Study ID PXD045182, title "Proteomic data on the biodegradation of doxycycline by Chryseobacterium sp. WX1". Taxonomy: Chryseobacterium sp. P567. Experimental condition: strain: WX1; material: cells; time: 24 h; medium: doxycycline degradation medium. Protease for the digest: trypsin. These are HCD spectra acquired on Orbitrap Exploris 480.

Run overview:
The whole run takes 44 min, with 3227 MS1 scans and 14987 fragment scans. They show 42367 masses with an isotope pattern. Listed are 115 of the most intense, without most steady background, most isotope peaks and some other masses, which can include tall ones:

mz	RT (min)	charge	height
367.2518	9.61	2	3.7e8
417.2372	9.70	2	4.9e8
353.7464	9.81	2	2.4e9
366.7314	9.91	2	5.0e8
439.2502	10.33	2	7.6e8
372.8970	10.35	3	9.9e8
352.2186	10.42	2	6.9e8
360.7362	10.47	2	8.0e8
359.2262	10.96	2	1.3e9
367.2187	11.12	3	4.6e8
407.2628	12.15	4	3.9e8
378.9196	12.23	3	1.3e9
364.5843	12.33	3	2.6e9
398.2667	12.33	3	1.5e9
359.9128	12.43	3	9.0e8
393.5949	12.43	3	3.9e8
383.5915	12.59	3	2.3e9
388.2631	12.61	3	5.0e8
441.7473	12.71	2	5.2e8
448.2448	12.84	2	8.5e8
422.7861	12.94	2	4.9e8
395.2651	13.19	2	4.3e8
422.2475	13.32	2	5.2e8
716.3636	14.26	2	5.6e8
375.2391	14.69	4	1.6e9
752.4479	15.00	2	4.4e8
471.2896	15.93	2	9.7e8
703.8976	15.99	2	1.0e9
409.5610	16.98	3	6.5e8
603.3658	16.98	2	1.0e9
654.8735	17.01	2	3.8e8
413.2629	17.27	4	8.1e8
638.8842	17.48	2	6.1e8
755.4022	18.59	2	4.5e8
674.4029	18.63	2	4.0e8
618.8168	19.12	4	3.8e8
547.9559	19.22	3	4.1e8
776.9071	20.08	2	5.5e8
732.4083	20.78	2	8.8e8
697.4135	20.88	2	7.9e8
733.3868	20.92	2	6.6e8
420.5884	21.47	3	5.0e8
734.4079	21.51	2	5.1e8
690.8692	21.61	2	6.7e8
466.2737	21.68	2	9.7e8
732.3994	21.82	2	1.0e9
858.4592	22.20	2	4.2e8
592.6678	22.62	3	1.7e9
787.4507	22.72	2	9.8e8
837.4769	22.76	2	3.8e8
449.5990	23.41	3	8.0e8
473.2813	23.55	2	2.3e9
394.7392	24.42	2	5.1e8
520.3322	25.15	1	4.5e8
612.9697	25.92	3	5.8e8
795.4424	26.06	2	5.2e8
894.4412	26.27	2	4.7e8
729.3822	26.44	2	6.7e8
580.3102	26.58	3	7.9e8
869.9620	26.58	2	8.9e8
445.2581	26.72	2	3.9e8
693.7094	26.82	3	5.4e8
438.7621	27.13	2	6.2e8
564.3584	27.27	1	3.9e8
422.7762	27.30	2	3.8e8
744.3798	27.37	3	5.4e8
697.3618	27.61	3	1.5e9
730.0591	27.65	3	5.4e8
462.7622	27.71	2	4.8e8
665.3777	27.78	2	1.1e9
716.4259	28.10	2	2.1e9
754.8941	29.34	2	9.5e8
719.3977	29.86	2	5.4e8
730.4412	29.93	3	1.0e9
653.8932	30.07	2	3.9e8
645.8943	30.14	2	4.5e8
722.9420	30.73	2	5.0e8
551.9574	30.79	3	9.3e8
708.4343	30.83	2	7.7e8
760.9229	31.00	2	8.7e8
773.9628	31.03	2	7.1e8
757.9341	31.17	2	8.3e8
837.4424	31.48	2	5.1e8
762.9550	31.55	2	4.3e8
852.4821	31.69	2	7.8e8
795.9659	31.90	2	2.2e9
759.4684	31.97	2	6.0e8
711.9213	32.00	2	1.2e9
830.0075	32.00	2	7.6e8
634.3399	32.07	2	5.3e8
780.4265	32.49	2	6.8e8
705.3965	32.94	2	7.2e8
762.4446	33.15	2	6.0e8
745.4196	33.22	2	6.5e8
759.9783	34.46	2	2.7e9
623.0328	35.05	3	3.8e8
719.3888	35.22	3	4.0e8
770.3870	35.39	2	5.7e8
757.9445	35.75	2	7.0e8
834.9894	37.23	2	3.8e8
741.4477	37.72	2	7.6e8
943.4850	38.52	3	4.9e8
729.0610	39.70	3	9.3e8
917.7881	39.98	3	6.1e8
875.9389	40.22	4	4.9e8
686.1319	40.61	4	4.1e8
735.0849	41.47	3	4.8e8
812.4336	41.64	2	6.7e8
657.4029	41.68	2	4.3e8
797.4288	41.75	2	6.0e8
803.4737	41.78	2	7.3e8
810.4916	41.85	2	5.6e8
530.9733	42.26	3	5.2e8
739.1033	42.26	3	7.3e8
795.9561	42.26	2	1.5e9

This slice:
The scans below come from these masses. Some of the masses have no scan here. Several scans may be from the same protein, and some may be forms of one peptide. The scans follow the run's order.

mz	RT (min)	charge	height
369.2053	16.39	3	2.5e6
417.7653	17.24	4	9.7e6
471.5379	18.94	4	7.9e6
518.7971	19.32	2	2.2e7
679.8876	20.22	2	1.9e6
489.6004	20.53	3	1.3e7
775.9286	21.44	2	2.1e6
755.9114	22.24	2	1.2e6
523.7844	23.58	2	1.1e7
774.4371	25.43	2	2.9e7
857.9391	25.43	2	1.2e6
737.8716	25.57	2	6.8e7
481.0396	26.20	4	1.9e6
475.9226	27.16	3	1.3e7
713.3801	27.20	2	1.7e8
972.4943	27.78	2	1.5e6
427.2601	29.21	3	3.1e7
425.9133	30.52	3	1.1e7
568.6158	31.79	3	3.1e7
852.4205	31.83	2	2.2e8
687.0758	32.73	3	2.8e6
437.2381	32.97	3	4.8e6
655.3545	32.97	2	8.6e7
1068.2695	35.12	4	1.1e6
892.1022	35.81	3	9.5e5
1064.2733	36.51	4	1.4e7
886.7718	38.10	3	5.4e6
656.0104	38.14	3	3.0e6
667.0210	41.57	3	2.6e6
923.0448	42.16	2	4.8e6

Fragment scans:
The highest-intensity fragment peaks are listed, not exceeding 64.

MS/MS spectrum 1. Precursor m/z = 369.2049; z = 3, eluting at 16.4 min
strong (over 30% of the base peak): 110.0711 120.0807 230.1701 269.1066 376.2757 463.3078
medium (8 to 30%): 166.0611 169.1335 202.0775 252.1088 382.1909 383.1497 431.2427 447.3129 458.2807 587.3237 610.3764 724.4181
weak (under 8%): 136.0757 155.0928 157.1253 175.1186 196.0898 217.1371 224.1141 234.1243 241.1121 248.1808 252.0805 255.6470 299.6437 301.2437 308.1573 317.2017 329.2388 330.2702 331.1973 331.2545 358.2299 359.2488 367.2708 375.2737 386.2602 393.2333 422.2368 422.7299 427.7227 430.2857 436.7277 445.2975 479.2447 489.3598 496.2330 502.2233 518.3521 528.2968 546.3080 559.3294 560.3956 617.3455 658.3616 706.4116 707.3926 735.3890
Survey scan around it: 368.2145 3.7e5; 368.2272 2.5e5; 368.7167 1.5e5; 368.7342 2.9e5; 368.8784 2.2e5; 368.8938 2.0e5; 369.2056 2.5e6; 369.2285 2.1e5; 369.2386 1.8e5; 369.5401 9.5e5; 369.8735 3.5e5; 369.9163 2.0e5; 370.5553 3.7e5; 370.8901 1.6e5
What it could be:
1) LMHNFSK(+229.16) [0.99]
Protein: Acyl-CoA dehydrogenase (EU348_13355, A0A411DP89, Chryseobacterium indologenes)
Peak identities: Imm-H 110.0711, Imm-F 120.0807, a2 217.1371, int(HN-CO) 224.1141, cleaved tag 230.1701, int(MH-CO) 241.1121, int(HN) 252.1088, int(MH) 269.1066, y1-NH3 359.2488, y1 376.2757, b3 382.1909, int(MHN) 383.1497, y5-H2O(2+) 422.2368, y5-NH3(2+) 422.7299, y5(2+) 431.2427, y2-H2O 445.2975, y2 463.3078, b4 496.2330, y3 610.3764, y4-H2O 706.4116, y4-NH3 707.3926, y4 724.4181

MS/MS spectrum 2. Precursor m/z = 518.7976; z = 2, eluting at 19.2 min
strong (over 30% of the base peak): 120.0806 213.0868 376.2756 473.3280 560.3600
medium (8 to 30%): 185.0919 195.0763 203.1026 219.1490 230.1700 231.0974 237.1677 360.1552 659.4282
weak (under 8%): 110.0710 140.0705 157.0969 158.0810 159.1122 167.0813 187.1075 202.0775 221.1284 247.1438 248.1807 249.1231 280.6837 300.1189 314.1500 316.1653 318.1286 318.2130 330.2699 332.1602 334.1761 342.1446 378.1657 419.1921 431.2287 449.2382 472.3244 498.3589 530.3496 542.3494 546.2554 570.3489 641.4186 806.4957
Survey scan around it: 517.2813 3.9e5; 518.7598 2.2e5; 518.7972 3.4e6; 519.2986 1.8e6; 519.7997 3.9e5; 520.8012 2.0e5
What it could be:
1) ETFVSPK(+229.16) [0.99]
Protein: L-glutamate gamma-semialdehyde dehydrogenase (pruA, A0A1Z3W2Z1, Chryseobacterium indologenes)
Peak identities: Imm-F 120.0806, int(SP-CO) 157.0969, int(VS-CO) 159.1122, int(SP-H2O) 167.0813, int(SP) 185.0919, int(VS) 187.1075, a2 203.1026, b2-H2O 213.0868, int(FV-CO) 219.1490, int(TF-CO) 221.1284, cleaved tag 230.1700, b2 231.0974, int(FV) 247.1438, int(TF) 249.1231, int(FVS-H2O) 316.1653, int(FVS) 334.1761, b3-H2O 360.1552, y1 376.2756, b3 378.1657, int(FVSP) 431.2287, y2 473.3280, y3-H2O 542.3494, b5-H2O 546.2554, y3 560.3600, y4-H2O 641.4186, y4 659.4282, y5 806.4957

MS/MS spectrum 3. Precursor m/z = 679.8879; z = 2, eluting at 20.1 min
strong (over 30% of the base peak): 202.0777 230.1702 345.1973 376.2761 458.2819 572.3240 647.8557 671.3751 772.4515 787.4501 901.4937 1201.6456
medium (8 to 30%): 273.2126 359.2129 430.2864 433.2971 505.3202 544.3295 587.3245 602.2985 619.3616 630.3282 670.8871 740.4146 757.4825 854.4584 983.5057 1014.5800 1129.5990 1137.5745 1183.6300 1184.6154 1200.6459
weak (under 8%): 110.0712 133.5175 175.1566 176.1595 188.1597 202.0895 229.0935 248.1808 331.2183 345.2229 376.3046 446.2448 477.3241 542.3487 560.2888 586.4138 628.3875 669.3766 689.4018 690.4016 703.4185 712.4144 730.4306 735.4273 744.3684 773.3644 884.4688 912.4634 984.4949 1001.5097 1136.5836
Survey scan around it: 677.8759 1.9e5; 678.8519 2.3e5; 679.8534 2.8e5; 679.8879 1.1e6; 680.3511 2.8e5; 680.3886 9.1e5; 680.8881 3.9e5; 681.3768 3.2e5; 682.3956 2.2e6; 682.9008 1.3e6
What it could be:
1) (+229.16)-DINPANEK(+229.16) [0.99]
Protein: D-alanyl-D-alanine carboxypeptidase/D-alanyl-D-alanine-endopeptidase (dacB, A0A411DLN6, Chryseobacterium indologenes)
Peak identities: cleaved tag 230.1702, b1 345.1973, y1 376.2761, a2 430.2864, b2 458.2819, y2 505.3202, a3 544.3295, b3 572.3240, y3 619.3616, b4 669.3766, precursor-H2O(2+) 670.8871, precursor-NH3(2+) 671.3751, y4 690.4016, b5 740.4146, y5 787.4501, b6 854.4584, y6-NH3 884.4688, y6 901.4937, b7 983.5057, y7 1014.5800

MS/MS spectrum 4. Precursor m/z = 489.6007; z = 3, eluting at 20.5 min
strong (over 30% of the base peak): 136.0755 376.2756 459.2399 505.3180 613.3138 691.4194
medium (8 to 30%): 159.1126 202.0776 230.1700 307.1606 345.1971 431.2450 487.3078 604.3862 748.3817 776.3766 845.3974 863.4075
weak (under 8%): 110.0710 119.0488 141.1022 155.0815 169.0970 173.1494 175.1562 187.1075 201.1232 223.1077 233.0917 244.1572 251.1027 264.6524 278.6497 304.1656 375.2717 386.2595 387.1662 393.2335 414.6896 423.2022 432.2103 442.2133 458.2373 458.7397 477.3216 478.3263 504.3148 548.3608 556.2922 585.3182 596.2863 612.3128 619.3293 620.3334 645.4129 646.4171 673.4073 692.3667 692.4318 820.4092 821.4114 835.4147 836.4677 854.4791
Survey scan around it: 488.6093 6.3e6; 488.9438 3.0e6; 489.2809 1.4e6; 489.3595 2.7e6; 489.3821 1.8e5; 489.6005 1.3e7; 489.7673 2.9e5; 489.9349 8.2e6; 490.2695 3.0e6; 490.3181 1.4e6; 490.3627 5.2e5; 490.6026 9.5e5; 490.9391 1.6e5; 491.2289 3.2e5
What it could be:
1) (+229.16)-DNPGYSVEK(+229.16) [0.99]
Protein: Acyl-CoA dehydrogenase (EU348_13355, A0A411DP89, Chryseobacterium indologenes)
Peak identities: Imm-Y 136.0755, int(PG) 155.0815, int(SV-CO) 159.1126, int(SV-H2O) 169.0970, int(SV) 187.1075, int(YS-CO) 223.1077, cleaved tag 230.1700, int(YS-H2O) 233.0917, y2-H2O(2+) 244.1572, int(YS) 251.1027, b1 345.1971, y1 376.2756, a2 431.2450, b2-NH3 442.2133, b2 459.2399, y2-H2O 487.3078, y2 505.3180, b3 556.2922, a4 585.3182, b4-NH3 596.2863, y3 604.3862, b4 613.3138, y4-H2O 673.4073, y4 691.4194, a5 748.3817, b5 776.3766, a6 835.4147, y5-H2O 836.4677, b6-H2O 845.3974, y5 854.4791, b6 863.4075

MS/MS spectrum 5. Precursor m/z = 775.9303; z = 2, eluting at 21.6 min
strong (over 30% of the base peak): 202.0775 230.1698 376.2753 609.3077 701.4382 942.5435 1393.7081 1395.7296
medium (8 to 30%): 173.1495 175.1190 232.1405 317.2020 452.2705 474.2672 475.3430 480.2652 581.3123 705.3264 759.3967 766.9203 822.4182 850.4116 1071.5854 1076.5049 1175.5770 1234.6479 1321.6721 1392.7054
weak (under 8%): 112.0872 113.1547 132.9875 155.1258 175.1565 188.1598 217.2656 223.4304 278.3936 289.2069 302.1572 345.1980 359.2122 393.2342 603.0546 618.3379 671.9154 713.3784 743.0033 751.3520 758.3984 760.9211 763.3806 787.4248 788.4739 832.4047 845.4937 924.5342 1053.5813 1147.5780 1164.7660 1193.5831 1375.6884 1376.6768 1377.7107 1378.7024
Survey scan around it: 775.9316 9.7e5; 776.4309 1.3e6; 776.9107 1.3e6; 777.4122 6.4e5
What it could be:
1) (+229.16)-SYEPGSPEVK(+229.16) [0.99]
Protein: L-glutamate gamma-semialdehyde dehydrogenase (pruA, A0A1Z3W2Z1, Chryseobacterium indologenes)
Peak identities: cleaved tag 230.1698, a1 289.2069, b1 317.2020, y1 376.2753, a2 452.2705, y2 475.3430, b2 480.2652, a3 581.3123, b3 609.3077, y4 701.4382, b5 763.3806, precursor-H2O(2+) 766.9203, y5 788.4739, a6 822.4182, b6-H2O 832.4047, y6 845.4937, b6 850.4116, y7-H2O 924.5342, y7 942.5435, y8-H2O 1053.5813, y8 1071.5854, b8 1076.5049, a9 1147.5780, b9 1175.5770, y9 1234.6479

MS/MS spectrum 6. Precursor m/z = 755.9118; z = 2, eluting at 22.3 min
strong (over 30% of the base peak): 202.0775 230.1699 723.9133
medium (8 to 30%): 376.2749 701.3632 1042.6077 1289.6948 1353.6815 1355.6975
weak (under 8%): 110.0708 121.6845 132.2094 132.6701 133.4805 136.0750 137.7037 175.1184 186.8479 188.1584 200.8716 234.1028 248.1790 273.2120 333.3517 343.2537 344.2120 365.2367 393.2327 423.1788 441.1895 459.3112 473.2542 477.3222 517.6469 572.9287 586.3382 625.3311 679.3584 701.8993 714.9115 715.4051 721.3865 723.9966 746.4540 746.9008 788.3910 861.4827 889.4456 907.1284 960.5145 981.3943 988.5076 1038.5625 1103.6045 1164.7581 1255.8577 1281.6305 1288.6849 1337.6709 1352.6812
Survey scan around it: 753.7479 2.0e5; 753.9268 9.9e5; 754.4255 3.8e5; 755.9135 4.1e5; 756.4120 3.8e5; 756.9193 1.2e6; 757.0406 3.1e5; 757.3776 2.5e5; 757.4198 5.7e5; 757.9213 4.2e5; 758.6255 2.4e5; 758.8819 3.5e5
What it could be:
1) (+229.16)-NELDSTVM(+15.99)K(+229.16) [0.90]
Protein: RNA-binding transcriptional accessory protein (EG352_05060, A0AAD0YU47, Chryseobacterium indologenes)
Peak identities: cleaved tag 230.1699, b1 344.2120, y1 376.2749, y2-CH4SO 459.3112, b2 473.2542, b3 586.3382, b4 701.3632, precursor-CH4SO(2+) 723.9133, y5-CH4SO 746.4540, precursor-H2O(2+) 746.9008, b5 788.3910, y6-CH4SO 861.4827, b6 889.4456, a7 960.5145, b7 988.5076, y7 1038.5625, y8-CH4SO 1103.6045

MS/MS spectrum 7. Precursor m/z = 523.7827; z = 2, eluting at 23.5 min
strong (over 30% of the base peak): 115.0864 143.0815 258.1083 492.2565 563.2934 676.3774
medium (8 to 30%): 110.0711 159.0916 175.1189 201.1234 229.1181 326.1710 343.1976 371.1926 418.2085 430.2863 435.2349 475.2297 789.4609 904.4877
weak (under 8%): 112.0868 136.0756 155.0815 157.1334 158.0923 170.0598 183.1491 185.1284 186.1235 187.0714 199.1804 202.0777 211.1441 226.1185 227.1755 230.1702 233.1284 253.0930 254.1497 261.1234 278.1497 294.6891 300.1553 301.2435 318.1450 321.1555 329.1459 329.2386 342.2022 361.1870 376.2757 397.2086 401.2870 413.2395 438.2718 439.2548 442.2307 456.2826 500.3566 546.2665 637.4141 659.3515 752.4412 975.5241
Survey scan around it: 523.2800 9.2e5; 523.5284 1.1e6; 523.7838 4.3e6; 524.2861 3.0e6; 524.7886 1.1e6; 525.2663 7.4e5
What it could be:
1) AADLLAGPYR [0.99]
Protein: L-glutamate gamma-semialdehyde dehydrogenase (pruA, A0A1Z3W2Z1, Chryseobacterium indologenes)
Peak identities: Imm-R-NH3 112.0868, a2 115.0864, Imm-Y 136.0756, b2 143.0815, int(GP) 155.0815, int(LA-CO) 157.1334, y1-NH3 158.0923, y1 175.1189, int(LA) 185.1284, int(AD) 187.0714, int(LL-CO) 199.1804, int(DL-CO) 201.1234, int(AGP) 226.1185, int(LL) 227.1755, int(DL) 229.1181, int(PY-CO) 233.1284, b3 258.1083, int(PY) 261.1234, int(ADL) 300.1553, int(GPY) 318.1450, y2-NH3 321.1555, int(DLL) 342.2022, a4 343.1976, b4 371.1926, int(ADLL) 413.2395, y3-NH3 418.2085, y3 435.2349, y4-NH3 475.2297, y4 492.2565, y5-NH3 546.2665, y5 563.2934, y6-NH3 659.3515, y6 676.3774, y7 789.4609, y8 904.4877, y9 975.5241

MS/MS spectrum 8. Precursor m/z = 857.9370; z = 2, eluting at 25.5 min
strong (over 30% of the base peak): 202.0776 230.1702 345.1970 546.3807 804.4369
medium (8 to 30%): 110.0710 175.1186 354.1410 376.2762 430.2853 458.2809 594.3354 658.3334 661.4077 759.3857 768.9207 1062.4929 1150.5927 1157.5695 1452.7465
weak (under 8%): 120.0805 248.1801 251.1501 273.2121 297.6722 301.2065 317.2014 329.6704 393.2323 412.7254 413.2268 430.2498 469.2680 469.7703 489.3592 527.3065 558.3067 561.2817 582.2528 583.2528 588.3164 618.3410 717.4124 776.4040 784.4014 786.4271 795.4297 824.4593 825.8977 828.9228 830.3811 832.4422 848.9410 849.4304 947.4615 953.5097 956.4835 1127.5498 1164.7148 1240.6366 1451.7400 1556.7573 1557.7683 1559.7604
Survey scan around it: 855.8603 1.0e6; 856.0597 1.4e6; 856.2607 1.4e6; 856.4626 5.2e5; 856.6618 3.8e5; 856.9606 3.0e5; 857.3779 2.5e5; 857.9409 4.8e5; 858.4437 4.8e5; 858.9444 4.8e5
What it could be:
1) (+229.16)-AEQPVSDNGIWNR [0.70]
Protein: L-glutamate gamma-semialdehyde dehydrogenase (pruA, A0A1Z3W2Z1, Chryseobacterium indologenes), if the peptide is right
Peak identities: y1 175.1186, cleaved tag 230.1702, a1 273.2121, b1 301.2065, b2 430.2498, b3 558.3067, y4 588.3164, y6 759.3857, precursor-H2O(2+) 848.9410, precursor-NH3(2+) 849.4304, b7 956.4835, b9 1127.5498, y10 1157.5695, b10 1240.6366

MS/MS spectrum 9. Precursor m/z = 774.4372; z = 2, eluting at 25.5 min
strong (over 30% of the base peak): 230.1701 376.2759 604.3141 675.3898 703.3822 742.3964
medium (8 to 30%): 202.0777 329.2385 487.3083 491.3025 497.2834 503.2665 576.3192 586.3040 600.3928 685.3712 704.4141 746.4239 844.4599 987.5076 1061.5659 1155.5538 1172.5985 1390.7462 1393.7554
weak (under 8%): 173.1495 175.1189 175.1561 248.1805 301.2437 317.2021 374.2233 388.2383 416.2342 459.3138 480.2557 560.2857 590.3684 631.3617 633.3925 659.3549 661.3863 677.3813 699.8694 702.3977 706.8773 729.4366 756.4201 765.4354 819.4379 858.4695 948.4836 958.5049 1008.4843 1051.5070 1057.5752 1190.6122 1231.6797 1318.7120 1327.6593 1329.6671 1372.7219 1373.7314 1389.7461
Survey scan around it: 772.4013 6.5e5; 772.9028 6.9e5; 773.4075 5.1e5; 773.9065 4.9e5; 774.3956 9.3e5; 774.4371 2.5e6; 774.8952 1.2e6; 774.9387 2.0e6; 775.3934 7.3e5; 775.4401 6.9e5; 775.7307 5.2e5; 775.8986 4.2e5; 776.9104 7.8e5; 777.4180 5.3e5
What it could be:
1) (+229.16)-SGIIEDNVDK(+229.16) [0.99]
Protein: 3-oxoacyl-[acyl-carrier-protein] synthase 2 (fabF, A0A411DI30, Chryseobacterium indologenes)
Peak identities: cleaved tag 230.1701, b1 317.2021, b2 374.2233, y1 376.2759, a3 459.3138, b3 487.3083, y2 491.3025, y3 590.3684, b4 600.3928, y4 704.4141, b5 729.4366, precursor-H2O(2+) 765.4354, y5 819.4379, b6 844.4599, y6 948.4836, b7 958.5049, b8 1057.5752, y7 1061.5659, b9 1172.5985, y9 1231.6797

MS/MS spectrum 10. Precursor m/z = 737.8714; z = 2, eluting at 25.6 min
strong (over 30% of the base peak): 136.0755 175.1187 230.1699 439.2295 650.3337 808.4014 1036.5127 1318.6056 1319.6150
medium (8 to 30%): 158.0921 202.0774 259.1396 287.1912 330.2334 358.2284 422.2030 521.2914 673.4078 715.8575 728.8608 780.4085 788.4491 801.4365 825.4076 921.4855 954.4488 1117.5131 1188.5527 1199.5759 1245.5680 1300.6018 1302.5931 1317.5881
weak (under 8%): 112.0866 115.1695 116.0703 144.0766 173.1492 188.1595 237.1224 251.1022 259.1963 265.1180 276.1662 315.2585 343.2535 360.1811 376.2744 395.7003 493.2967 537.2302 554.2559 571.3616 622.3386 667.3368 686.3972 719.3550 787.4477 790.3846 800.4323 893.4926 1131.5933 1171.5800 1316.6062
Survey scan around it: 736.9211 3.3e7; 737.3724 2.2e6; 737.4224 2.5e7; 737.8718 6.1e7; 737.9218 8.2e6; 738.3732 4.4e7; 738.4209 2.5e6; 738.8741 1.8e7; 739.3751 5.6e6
What it could be:
1) (+229.16)-GAYESALDYTR [0.99]
Protein: Acyl-CoA dehydrogenase (EU348_13355, A0A411DP89, Chryseobacterium indologenes)
Peak identities: Imm-R-NH3 112.0866, Imm-Y 136.0755, y1-NH3 158.0921, y1 175.1187, cleaved tag 230.1699, int(YT-CO) 237.1224, y2-NH3 259.1396, a1 259.1963, int(YT) 265.1180, y2 276.1662, b1 287.1912, a2 330.2334, b2 358.2284, y3-NH3 422.2030, y3 439.2295, a3 493.2967, b3 521.2914, y4-NH3 537.2302, y4 554.2559, a4 622.3386, b4 650.3337, y5 667.3368, b5-H2O 719.3550, precursor-H2O(2+) 728.8608, a6 780.4085, b6-H2O 790.3846, b6 808.4014, y7 825.4076, a7 893.4926, b7 921.4855, y8 954.4488, b8 1036.5127, y9 1117.5131, a9 1171.5800, y10 1188.5527, b9 1199.5759

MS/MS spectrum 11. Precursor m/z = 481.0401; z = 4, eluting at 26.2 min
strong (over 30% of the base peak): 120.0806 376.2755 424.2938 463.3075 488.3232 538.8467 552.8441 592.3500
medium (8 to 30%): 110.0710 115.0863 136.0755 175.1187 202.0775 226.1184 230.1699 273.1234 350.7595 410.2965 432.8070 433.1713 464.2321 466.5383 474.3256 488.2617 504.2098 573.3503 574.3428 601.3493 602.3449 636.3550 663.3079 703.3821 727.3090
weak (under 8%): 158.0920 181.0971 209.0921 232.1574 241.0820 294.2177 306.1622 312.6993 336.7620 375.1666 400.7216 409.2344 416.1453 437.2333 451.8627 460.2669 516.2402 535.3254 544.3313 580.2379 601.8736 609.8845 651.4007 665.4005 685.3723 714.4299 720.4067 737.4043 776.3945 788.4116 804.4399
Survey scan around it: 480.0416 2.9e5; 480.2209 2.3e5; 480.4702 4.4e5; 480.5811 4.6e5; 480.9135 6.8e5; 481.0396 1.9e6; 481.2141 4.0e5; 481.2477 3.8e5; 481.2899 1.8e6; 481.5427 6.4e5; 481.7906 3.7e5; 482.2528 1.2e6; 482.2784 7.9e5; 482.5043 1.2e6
What it could be:
1) (+229.16)-K(+229.16)LFQEPQESK(+229.16) [0.99]
Protein: Acyl-CoA thioesterase (EU348_13110, A0A411DNX0, Chryseobacterium indologenes)
Peak identities: Imm-F 120.0806, int(PQ) 226.1184, cleaved tag 230.1699, y2(2+) 232.1574, b1(2+) 294.2177, y8(4+) 306.1622, b2(2+) 350.7595, y1 376.2755, y5-NH3(2+) 400.7216, y5(2+) 409.2344, b3(2+) 424.2938, y2 463.3075, b4(2+) 488.3232, b5-NH3(2+) 544.3313, b5(2+) 552.8441, y3-H2O 574.3428, y3 592.3500, b7(2+) 665.4005, y4-NH3 703.3821, y4 720.4067

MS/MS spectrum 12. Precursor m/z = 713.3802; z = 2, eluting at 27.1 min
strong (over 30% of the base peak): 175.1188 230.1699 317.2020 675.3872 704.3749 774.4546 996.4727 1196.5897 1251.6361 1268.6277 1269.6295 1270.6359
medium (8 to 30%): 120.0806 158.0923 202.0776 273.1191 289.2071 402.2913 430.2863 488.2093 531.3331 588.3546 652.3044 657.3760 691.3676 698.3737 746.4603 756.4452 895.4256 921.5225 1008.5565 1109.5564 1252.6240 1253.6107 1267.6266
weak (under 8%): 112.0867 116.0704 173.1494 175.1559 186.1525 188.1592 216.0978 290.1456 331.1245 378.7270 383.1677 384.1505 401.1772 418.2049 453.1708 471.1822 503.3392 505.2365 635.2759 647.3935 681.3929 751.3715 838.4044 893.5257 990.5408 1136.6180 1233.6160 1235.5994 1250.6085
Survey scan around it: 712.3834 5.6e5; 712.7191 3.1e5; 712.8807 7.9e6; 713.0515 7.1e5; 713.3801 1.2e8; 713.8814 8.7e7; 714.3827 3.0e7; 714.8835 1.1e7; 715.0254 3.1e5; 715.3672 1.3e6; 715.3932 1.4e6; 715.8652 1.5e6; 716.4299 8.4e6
What it could be:
1) (+229.16)-SLTGSVFSQDR [0.99]
Protein: L-glutamate gamma-semialdehyde dehydrogenase (pruA, A0A1Z3W2Z1, Chryseobacterium indologenes)
Peak identities: Imm-R-NH3 112.0867, Imm-F 120.0806, y1-NH3 158.0923, y1 175.1188, int(SQ) 216.0978, cleaved tag 230.1699, y2-NH3 273.1191, a1 289.2071, y2 290.1456, b1 317.2020, int(SQD) 331.1245, y3-NH3 401.1772, a2 402.2913, y3 418.2049, b2 430.2863, y4-NH3 488.2093, a3 503.3392, y4 505.2365, b3 531.3331, b4 588.3546, y5-NH3 635.2759, a5 647.3935, y5 652.3044, b5-H2O 657.3760, b5 675.3872, precursor-H2O(2+) 704.3749, a6 746.4603, y6 751.3715, b6-H2O 756.4452, b6 774.4546, y7 838.4044, a7 893.5257, y8 895.4256, b7 921.5225, b8-H2O 990.5408, y9 996.4727, b8 1008.5565, y10 1109.5564, b9 1136.6180, b10 1251.6361

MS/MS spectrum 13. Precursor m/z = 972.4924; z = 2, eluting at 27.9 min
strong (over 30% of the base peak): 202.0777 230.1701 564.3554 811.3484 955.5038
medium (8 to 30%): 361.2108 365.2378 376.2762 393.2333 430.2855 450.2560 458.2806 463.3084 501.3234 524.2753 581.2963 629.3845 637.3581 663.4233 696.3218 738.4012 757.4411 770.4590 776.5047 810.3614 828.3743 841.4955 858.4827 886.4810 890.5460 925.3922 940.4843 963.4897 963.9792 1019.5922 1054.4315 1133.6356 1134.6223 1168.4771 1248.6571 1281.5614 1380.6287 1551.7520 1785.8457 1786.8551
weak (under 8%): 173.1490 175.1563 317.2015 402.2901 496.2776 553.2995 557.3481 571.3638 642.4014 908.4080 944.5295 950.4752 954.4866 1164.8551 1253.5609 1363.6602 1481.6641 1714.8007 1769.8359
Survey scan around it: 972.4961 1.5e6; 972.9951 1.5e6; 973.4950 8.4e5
What it could be:
1) (+229.16)-YGMN(+0.98)DNENLVTSK(+229.16) [0.99]
Protein: PorT family protein (EU348_09140, A0A411DLV0, Chryseobacterium indologenes)
Peak identities: cleaved tag 230.1701, a1 365.2378, y1 376.2762, b1 393.2333, b2 450.2560, y2 463.3084, a3 553.2995, y3 564.3554, b3 581.2963, y4 663.4233, b4 696.3218, y5 776.5047, b5 811.3484, y6 890.5460, b6 925.3922, precursor-H2O(2+) 963.4897, precursor-NH3(2+) 963.9792, y7 1019.5922, b7 1054.4315, y8 1133.6356, b8 1168.4771, y9 1248.6571, a9 1253.5609, b9 1281.5614, b10 1380.6287, b11 1481.6641, y12 1551.7520

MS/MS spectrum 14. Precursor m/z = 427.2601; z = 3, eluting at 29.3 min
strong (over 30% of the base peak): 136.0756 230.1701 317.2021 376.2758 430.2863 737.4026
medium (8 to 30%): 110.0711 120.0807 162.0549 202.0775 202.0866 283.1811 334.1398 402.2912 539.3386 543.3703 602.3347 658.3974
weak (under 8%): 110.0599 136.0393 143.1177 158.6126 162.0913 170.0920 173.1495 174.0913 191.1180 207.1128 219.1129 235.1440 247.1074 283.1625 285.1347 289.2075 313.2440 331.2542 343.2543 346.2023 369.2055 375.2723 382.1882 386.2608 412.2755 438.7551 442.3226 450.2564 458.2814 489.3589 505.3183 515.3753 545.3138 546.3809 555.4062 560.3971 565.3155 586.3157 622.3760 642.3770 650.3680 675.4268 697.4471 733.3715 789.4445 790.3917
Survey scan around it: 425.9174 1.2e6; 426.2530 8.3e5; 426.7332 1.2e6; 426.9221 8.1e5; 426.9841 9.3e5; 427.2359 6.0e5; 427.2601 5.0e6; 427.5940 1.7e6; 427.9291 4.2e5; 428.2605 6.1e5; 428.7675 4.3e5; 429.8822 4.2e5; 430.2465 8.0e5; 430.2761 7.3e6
What it could be:
1) (+229.16)-SLIDT(-18.01)YK(+229.16) [0.90]
Protein: L-glutamate gamma-semialdehyde dehydrogenase (pruA, A0A1Z3W2Z1, Chryseobacterium indologenes)
Peak identities: Imm-Y 136.0756, int(T(-18.01)Y-CO) 219.1129, cleaved tag 230.1701, int(T(-18.01)Y) 247.1074, a1 289.2075, b1 317.2021, y4(2+) 369.2055, y1 376.2758, a2 402.2912, b2-H2O 412.2755, b2 430.2863, a3 515.3753, y2 539.3386, b3 543.3703, y3 622.3760, b4 658.3974, y4 737.4026

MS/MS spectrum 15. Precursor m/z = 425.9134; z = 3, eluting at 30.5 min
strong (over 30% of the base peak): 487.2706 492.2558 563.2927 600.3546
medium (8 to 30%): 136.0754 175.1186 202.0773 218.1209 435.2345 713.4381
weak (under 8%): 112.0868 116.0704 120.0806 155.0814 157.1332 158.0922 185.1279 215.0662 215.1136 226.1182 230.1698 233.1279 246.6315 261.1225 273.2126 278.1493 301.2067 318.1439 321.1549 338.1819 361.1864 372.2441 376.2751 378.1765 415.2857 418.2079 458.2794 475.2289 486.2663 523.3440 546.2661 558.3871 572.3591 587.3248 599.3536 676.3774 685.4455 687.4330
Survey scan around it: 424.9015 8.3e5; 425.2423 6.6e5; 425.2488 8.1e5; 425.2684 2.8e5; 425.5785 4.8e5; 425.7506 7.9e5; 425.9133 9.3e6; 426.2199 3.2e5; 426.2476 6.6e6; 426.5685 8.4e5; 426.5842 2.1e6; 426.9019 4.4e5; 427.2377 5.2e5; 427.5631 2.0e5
Against scan 7, the neutral mass is about 229.17 Da heavier. The peaks in common include that scan's y1, y3, y4, y5 and y6. Moved by the same mass: scan 7's b2 to 372.2441, b3 to 487.2706, b4 to 600.3546.
What it could be:
1) (+229.16)-AADLLAGPYR [0.99]
Protein: L-glutamate gamma-semialdehyde dehydrogenase (pruA, A0A1Z3W2Z1, Chryseobacterium indologenes)
Peak identities: Imm-R-NH3 112.0868, Imm-Y 136.0754, int(GP) 155.0814, int(LA-CO) 157.1332, y1-NH3 158.0922, y1 175.1186, int(LA) 185.1279, y3(2+) 218.1209, int(AGP) 226.1182, cleaved tag 230.1698, int(PY-CO) 233.1279, y4(2+) 246.6315, int(PY) 261.1225, a1 273.2126, b1 301.2067, int(GPY) 318.1439, y2-NH3 321.1549, y2 338.1819, b2 372.2441, y3-NH3 418.2079, y3 435.2345, y4-NH3 475.2289, b3 487.2706, y4 492.2558, y5-NH3 546.2661, y5 563.2927, a4 572.3591, b4 600.3546, y6 676.3774, a5 685.4455, b5 713.4381

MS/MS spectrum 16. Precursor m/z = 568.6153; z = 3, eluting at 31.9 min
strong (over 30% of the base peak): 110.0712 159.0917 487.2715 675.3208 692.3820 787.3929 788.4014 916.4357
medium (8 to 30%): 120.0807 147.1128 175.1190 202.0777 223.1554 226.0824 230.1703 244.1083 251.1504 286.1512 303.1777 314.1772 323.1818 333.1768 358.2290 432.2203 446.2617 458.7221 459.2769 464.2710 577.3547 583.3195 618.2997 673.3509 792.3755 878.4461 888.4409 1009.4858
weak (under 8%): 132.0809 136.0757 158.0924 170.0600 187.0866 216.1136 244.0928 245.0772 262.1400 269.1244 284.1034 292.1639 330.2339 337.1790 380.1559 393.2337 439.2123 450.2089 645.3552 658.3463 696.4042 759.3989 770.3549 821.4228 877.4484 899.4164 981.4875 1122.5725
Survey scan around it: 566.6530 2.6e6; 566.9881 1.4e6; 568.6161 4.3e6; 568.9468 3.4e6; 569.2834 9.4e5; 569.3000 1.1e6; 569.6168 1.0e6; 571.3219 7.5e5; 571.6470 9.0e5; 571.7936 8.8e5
What it could be:
1) (+229.16)-QQ(+0.98)WNELGWEQR [0.98]
Protein: a variant or close relative of L-glutamate gamma-semialdehyde dehydrogenase (pruA, A0A1Z3W2Z1, Chryseobacterium indologenes)
Peak identities: y1-NH3 158.0924, Imm-W 159.0917, y1 175.1190, int(GW-CO) 216.1136, int(NE-H2O) 226.0824, cleaved tag 230.1703, int(NE) 244.0928, int(GW) 244.1083, y2-NH3 286.1512, y2 303.1777, a1 330.2339, b1 358.2290, y3 432.2203, a2 459.2769, b2 487.2715, y4 618.2997, a3 645.3552, b3 673.3509, y5 675.3208, a4 759.3989, b4 787.3929, y6 788.4014, a5 888.4409, b5-NH3 899.4164, b5 916.4357

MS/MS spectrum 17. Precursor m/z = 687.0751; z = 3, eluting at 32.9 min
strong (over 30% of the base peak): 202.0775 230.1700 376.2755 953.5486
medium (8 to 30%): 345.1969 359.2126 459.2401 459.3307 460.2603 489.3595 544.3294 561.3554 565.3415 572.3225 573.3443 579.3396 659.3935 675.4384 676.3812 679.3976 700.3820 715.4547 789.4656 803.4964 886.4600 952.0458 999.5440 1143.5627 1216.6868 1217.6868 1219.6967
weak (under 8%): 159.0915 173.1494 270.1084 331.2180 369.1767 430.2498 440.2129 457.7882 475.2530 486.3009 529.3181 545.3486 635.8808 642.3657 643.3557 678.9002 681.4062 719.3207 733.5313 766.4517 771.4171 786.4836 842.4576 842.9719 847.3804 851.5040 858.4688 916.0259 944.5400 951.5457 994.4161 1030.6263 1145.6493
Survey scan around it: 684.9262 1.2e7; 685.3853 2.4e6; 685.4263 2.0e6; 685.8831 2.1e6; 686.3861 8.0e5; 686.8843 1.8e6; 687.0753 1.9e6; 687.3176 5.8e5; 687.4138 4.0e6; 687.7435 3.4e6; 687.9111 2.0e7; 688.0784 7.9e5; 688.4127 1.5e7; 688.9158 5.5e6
What it could be:
1) (+229.16)-K(+229.16)TPEGWILN(+0.98)GQK(+229.16) [0.99]
Protein: Acyl-CoA dehydrogenase (EU348_13355, A0A411DP89, Chryseobacterium indologenes)
Peak identities: Imm-W 159.0915, cleaved tag 230.1700, y1 376.2755, b4(2+) 457.7882, b5(2+) 486.3009, y3-NH3 544.3294, y3 561.3554, b6(2+) 579.3396, b7(2+) 635.8808, y4 676.3812, precursor-NH3(3+) 681.4062, y5 789.4656, y8 1145.6493

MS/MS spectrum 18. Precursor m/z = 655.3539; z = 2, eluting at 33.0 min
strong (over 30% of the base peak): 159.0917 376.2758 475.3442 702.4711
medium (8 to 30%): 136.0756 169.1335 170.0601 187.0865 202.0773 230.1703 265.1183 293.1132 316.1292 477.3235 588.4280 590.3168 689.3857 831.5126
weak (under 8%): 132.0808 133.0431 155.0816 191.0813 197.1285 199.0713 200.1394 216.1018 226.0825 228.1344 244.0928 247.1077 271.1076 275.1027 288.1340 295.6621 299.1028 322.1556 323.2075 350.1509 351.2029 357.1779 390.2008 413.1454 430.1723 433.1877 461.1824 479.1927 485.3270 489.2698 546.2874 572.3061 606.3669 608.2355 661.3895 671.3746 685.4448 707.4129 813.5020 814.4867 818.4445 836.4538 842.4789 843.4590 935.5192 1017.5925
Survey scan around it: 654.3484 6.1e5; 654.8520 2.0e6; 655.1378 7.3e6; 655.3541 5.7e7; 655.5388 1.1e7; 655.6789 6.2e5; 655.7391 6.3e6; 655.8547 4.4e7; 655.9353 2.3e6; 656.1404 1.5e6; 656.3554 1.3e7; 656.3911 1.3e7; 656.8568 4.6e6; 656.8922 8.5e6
What it could be:
1) EYWENLVK(+229.16) [0.99]
Protein: 3-oxoacyl-[acyl-carrier-protein] synthase 2 (fabF, A0A411DI30, Chryseobacterium indologenes)
Peak identities: Imm-Y 136.0756, Imm-W 159.0917, int(NL-CO) 200.1394, int(EN-H2O) 226.0825, int(NL) 228.1344, cleaved tag 230.1703, int(EN) 244.0928, a2 265.1183, b2-H2O 275.1027, int(WE-CO) 288.1340, b2 293.1132, int(WE) 316.1292, int(YW-CO) 322.1556, int(YW) 350.1509, int(ENL) 357.1779, y1 376.2758, int(WEN) 430.1723, b3-H2O 461.1824, y2 475.3442, b3 479.1927, y3 588.4280, b4 608.2355, y4-NH3 685.4448, y4 702.4711, y5-H2O 813.5020, y5-NH3 814.4867, y5 831.5126, y6 1017.5925

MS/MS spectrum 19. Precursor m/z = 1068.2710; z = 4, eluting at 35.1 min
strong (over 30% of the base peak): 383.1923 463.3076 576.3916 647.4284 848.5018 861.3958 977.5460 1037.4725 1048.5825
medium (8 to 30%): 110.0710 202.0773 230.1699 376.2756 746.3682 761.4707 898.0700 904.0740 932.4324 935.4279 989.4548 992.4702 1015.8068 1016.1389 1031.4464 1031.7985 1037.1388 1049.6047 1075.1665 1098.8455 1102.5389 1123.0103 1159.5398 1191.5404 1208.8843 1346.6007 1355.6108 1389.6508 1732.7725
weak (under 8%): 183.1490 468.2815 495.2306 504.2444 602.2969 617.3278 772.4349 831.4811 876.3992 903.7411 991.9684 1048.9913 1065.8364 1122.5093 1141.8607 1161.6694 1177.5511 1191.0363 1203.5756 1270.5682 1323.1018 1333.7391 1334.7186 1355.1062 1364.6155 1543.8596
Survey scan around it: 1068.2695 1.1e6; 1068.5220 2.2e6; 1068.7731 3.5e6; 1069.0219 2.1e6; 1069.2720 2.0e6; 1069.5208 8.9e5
What it could be:
1) (+229.16)-NC(+57.02)LEDAGLTADEVDHINM(+15.99)HGTSTPLGDIAESNAISK(+229.16) [0.99]
Protein: 3-oxoacyl-[acyl-carrier-protein] synthase 2 (fabF, A0A411DI30, Chryseobacterium indologenes)
Peak identities: Imm-H 110.0710, cleaved tag 230.1699, y1 376.2756, int(PLGD) 383.1923, y2 463.3076, b2 504.2444, y3 576.3916, b3 617.3278, y4 647.4284, b4 746.3682, y5 761.4707, y13(2+) 772.4349, y6-NH3 831.4811, y6 848.5018, b5 861.3958, b6 932.4324, b15(2+) 935.4279, y7 977.5460, b7 989.4548, b16(2+) 991.9684, b16(2+) isotope 992.4702, b27(3+) 1037.1388, b27(3+) isotope 1037.4725, y8 1048.5825, b17(2+) 1048.9913, b8 1102.5389, b18(2+) 1122.5093, b18(2+) isotope 1123.0103, y9 1161.6694, b19(2+) 1191.0363, b19(2+) isotope 1191.5404, b23-H2O(2+) 1355.1062, b23-NH3(2+) 1355.6108, b11 1389.6508, y13 1543.8596

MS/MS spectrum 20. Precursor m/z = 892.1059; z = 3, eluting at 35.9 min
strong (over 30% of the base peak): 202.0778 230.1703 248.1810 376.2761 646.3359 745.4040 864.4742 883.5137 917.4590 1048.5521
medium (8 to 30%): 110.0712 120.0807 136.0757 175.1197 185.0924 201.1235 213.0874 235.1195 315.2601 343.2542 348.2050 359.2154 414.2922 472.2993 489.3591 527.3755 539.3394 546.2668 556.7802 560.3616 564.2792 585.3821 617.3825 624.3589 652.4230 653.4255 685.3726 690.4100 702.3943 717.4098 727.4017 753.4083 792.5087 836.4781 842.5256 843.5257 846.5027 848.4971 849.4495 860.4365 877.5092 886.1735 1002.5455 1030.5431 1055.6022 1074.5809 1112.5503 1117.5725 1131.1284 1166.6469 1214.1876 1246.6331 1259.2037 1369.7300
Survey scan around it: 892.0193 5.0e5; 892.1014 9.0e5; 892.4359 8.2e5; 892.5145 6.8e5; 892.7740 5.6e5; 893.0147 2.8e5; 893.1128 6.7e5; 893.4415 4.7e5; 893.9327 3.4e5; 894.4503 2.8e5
What it could be:
1) (+229.16)-IELC(+57.02)DGLSEGGTTPDFETM(+15.99)K(+229.16) [0.99]
Protein: PF03932 family protein CutC (cutC, A0A411DLK5, Chryseobacterium indologenes)
Peak identities: Imm-F 120.0807, cleaved tag 230.1703, a1 315.2601, b1 343.2542, y1 376.2761, b2 472.2993, y7(2+) 556.7802, y3-CH4SO 560.3616, b3 585.3821, y3 624.3589, b4-H2O 727.4017, b4 745.4040, y4 753.4083, b5 860.4365, b6 917.4590, a7 1002.5455, b7 1030.5431, y7-CH4SO 1048.5521, y7 1112.5503, b8 1117.5725, b9 1246.6331

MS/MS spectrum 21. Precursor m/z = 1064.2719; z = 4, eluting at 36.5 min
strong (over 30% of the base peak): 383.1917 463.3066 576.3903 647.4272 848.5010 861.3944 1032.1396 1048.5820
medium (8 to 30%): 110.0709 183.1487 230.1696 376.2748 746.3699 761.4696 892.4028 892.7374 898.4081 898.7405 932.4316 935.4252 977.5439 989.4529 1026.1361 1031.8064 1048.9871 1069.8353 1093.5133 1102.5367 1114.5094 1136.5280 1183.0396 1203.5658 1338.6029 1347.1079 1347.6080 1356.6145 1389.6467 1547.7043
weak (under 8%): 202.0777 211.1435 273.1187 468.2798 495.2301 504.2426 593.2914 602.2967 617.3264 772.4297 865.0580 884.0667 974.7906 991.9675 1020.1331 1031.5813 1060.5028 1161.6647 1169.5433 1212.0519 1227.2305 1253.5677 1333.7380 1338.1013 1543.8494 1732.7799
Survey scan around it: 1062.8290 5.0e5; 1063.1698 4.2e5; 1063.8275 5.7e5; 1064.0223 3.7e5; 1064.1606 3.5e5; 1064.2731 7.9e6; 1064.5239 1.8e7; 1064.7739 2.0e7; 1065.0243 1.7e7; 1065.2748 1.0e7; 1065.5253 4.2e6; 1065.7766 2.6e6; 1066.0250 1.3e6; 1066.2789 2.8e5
Relative to scan 19, this peptide measures about 16.00 Da lighter. The peaks in common include that scan's y4, y5, y6, y7, y8, y9, y13 and y13(2+). Shifted by that mass, divided by the ion's charge: scan 19's b18(2+) to 1114.5094, b19(2+) to 1183.0396, b27(3+) to 1031.8064.
What it could be:
1) (+229.16)-NC(+57.02)LEDAGLTADEVDHINMHGTSTPLGDIAESNAISK(+229.16) [0.99]
Protein: 3-oxoacyl-[acyl-carrier-protein] synthase 2 (fabF, A0A411DI30, Chryseobacterium indologenes)
Peak identities: Imm-H 110.0709, int(PL-CO) 183.1487, int(PL) 211.1435, cleaved tag 230.1696, int(SNA) 273.1187, y1 376.2748, int(PLGD) 383.1917, y2 463.3066, b2 504.2426, y3 576.3903, b3 617.3264, y4 647.4272, b4 746.3699, y5 761.4696, y13(2+) 772.4297, y6 848.5010, b5 861.3944, b6 932.4316, b15(2+) 935.4252, y7 977.5439, b7 989.4529, b16(2+) 991.9675, b27(3+) 1031.8064, b27(3+) isotope 1032.1396, y8 1048.5820, b17(2+) 1048.9871, b8 1102.5367, b18(2+) 1114.5094, y9 1161.6647, b19(2+) 1183.0396, b21-NH3(2+) 1253.5677, b23-H2O(2+) 1347.1079, b23-NH3(2+) 1347.6080, b11 1389.6467, y13 1543.8494, b14 1732.7799

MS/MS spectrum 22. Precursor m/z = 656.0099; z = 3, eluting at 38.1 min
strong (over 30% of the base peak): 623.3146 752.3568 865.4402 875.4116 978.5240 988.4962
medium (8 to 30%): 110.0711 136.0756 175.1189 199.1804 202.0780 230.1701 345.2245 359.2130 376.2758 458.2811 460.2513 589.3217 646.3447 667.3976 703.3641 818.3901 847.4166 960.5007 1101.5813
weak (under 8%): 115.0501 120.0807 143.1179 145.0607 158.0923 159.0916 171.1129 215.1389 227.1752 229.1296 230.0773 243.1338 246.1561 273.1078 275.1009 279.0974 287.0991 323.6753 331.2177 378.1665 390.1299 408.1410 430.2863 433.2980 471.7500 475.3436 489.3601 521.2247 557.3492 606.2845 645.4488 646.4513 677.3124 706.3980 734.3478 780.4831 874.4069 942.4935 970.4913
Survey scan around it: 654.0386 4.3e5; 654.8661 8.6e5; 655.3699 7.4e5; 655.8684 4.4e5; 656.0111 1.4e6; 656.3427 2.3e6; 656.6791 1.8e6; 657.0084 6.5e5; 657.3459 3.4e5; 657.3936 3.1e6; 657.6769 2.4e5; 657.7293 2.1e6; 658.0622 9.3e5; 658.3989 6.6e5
What it could be:
1) (+229.16)-EVMGGN(+0.98)GILLEYDVAR [0.99]
Protein: Acyl-CoA dehydrogenase (EU348_13355, A0A411DP89, Chryseobacterium indologenes)
Peak identities: int(GG) 115.0501, Imm-Y 136.0756, int(GI-CO) 143.1179, y1-NH3 158.0923, int(GI) 171.1129, y1 175.1189, int(IL-CO) 199.1804, int(LE-CO) 215.1389, int(IL) 227.1752, y2-NH3 229.1296, int(GGN(+0.98)) 230.0773, cleaved tag 230.1701, int(LE) 243.1338, y2 246.1561, int(YD) 279.0974, int(GGN(+0.98)G) 287.0991, a1 331.2177, y3 345.2245, b1 359.2130, int(YDV) 378.1665, int(EYD-H2O) 390.1299, int(EYD) 408.1410, a2 430.2863, b2 458.2811, y4 460.2513, int(LEYD) 521.2247, b3 589.3217, y5-NH3 606.2845, y5 623.3146, b4 646.3447, b5 703.3641, y6-H2O 734.3478, y6 752.3568, b6 818.3901, a7 847.4166, y7 865.4402, b7 875.4116, a8 960.5007, b8-H2O 970.4913, y8 978.5240, b8 988.4962, b9 1101.5813

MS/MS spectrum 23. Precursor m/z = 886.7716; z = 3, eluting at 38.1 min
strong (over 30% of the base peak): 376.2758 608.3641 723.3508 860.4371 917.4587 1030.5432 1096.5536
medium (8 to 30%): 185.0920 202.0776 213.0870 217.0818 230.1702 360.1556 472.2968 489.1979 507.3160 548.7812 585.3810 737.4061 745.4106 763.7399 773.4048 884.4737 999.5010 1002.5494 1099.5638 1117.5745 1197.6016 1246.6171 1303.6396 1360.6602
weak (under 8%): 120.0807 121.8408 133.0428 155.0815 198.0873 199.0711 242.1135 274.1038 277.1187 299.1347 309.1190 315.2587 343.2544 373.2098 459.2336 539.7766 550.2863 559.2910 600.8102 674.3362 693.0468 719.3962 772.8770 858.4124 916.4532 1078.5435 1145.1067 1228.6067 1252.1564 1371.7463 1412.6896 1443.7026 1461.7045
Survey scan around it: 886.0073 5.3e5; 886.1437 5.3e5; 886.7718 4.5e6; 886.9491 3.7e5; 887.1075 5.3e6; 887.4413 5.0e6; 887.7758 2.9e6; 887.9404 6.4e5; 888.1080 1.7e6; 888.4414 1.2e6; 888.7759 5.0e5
Against scan 20, the neutral mass is about 16.00 Da lighter. Shared peaks include that scan's b3, b4, b5, b6, b7, b8, b9 and y1. Moved by the same mass, divided by the ion's charge: that scan's y3 to 608.3641, y4 to 737.4061, y7 to 1096.5536, y7(2+) to 548.7812.
What it could be:
1) (+229.16)-IELC(+57.02)DGLSEGGTTPDFETMK(+229.16) [0.99]
Protein: PF03932 family protein CutC (cutC, A0A411DLK5, Chryseobacterium indologenes)
Peak identities: Imm-F 120.0807, Imm-C(cam) 133.0428, int(PD-CO) 185.0920, int(SE-H2O) 199.0711, int(PD) 213.0870, int(SE) 217.0818, cleaved tag 230.1702, int(SEG) 274.1038, int(FE) 277.1187, a1 315.2587, b1 343.2544, int(PDF) 360.1556, y1 376.2758, b2 472.2968, int(PDFE) 489.1979, y2 507.3160, y7-H2O(2+) 539.7766, y7(2+) 548.7812, b3 585.3810, y3 608.3641, y4-H2O 719.3962, y4 737.4061, b4 745.4106, b5 860.4371, y5 884.4737, b6 917.4587, y6 999.5010, a7 1002.5494, b7 1030.5432, y7-H2O 1078.5435, y7 1096.5536, b8-H2O 1099.5638, b8 1117.5745, y8 1197.6016, b9-H2O 1228.6067, b9 1246.6171, b10 1303.6396, b11 1360.6602, y11 1412.6896, b12-H2O 1443.7026, b12 1461.7045

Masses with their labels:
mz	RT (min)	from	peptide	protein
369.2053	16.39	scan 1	LMHNFSK(+229.16)	Acyl-CoA dehydrogenase (A0A411DP89)
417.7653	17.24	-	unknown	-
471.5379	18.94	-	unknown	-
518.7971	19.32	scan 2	ETFVSPK(+229.16)	pruA
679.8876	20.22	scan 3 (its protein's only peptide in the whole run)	(+229.16)-DINPANEK(+229.16)	dacB (rests on one peptide)
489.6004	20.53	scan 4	(+229.16)-DNPGYSVEK(+229.16)	Acyl-CoA dehydrogenase (A0A411DP89)
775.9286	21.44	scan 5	(+229.16)-SYEPGSPEVK(+229.16)	pruA
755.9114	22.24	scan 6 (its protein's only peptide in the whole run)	(+229.16)-NELDSTVM(+15.99)K(+229.16)	RNA-binding transcriptional accessory protein (A0AAD0YU47) (rests on one peptide)
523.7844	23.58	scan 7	AADLLAGPYR	pruA
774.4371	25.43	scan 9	(+229.16)-SGIIEDNVDK(+229.16)	fabF
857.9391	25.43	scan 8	(+229.16)-AEQPVSDNGIWNR (uncertain)	pruA, if the peptide is right
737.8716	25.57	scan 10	(+229.16)-GAYESALDYTR	Acyl-CoA dehydrogenase (A0A411DP89)
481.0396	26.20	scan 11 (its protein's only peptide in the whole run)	(+229.16)-K(+229.16)LFQEPQESK(+229.16)	Acyl-CoA thioesterase (A0A411DNX0) (rests on one peptide)
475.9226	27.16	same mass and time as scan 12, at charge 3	(+229.16)-SLTGSVFSQDR	pruA
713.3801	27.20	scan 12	(+229.16)-SLTGSVFSQDR	pruA
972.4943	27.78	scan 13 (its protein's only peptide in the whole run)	(+229.16)-YGMN(+0.98)DNENLVTSK(+229.16)	PorT family protein (A0A411DLV0) (rests on one peptide)
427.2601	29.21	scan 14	(+229.16)-SLIDT(-18.01)YK(+229.16)	pruA
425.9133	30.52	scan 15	(+229.16)-AADLLAGPYR	pruA
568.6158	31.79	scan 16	(+229.16)-QQ(+0.98)WNELGWEQR	a variant or close relative of pruA
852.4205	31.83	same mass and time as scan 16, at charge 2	(+229.16)-QQ(+0.98)WNELGWEQR	a variant or close relative of pruA
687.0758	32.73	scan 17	(+229.16)-K(+229.16)TPEGWILN(+0.98)GQK(+229.16)	Acyl-CoA dehydrogenase (A0A411DP89)
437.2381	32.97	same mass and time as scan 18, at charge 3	EYWENLVK(+229.16)	fabF
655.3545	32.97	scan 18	EYWENLVK(+229.16)	fabF
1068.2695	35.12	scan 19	(+229.16)-NC(+57.02)LEDAGLTADEVDHINM(+15.99)HGTSTPLGDIAESNAISK(+229.16)	fabF
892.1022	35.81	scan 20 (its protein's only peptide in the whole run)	(+229.16)-IELC(+57.02)DGLSEGGTTPDFETM(+15.99)K(+229.16)	cutC (rests on one peptide)
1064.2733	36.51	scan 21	(+229.16)-NC(+57.02)LEDAGLTADEVDHINMHGTSTPLGDIAESNAISK(+229.16)	fabF
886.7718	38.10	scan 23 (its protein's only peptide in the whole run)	(+229.16)-IELC(+57.02)DGLSEGGTTPDFETMK(+229.16)	cutC (rests on one peptide)
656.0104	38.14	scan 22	(+229.16)-EVMGGN(+0.98)GILLEYDVAR	Acyl-CoA dehydrogenase (A0A411DP89)
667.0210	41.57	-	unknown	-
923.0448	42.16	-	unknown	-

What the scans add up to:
- Scans 1, 4, 10, 17 and 22: 5 peptides of Acyl-CoA dehydrogenase (EU348_13355, A0A411DP89, Chryseobacterium indologenes). These scans cover residues 35-41, 215-226, 258-266, 324-334 and 404-419 of its 452 residues.
- Scans 2, 5, 7, 12, 14, 15 and 16: 6 peptides of L-glutamate gamma-semialdehyde dehydrogenase (pruA, A0A1Z3W2Z1, Chryseobacterium indologenes) or of its close relatives. Scan 8 may belong here too.
- Scans 9, 18, 19 and 21: 3 peptides of 3-oxoacyl-[acyl-carrier-protein] synthase 2 (fabF, A0A411DI30, Chryseobacterium indologenes). These scans cover residues 23-30, 89-98 and 286-321 of its 414 residues.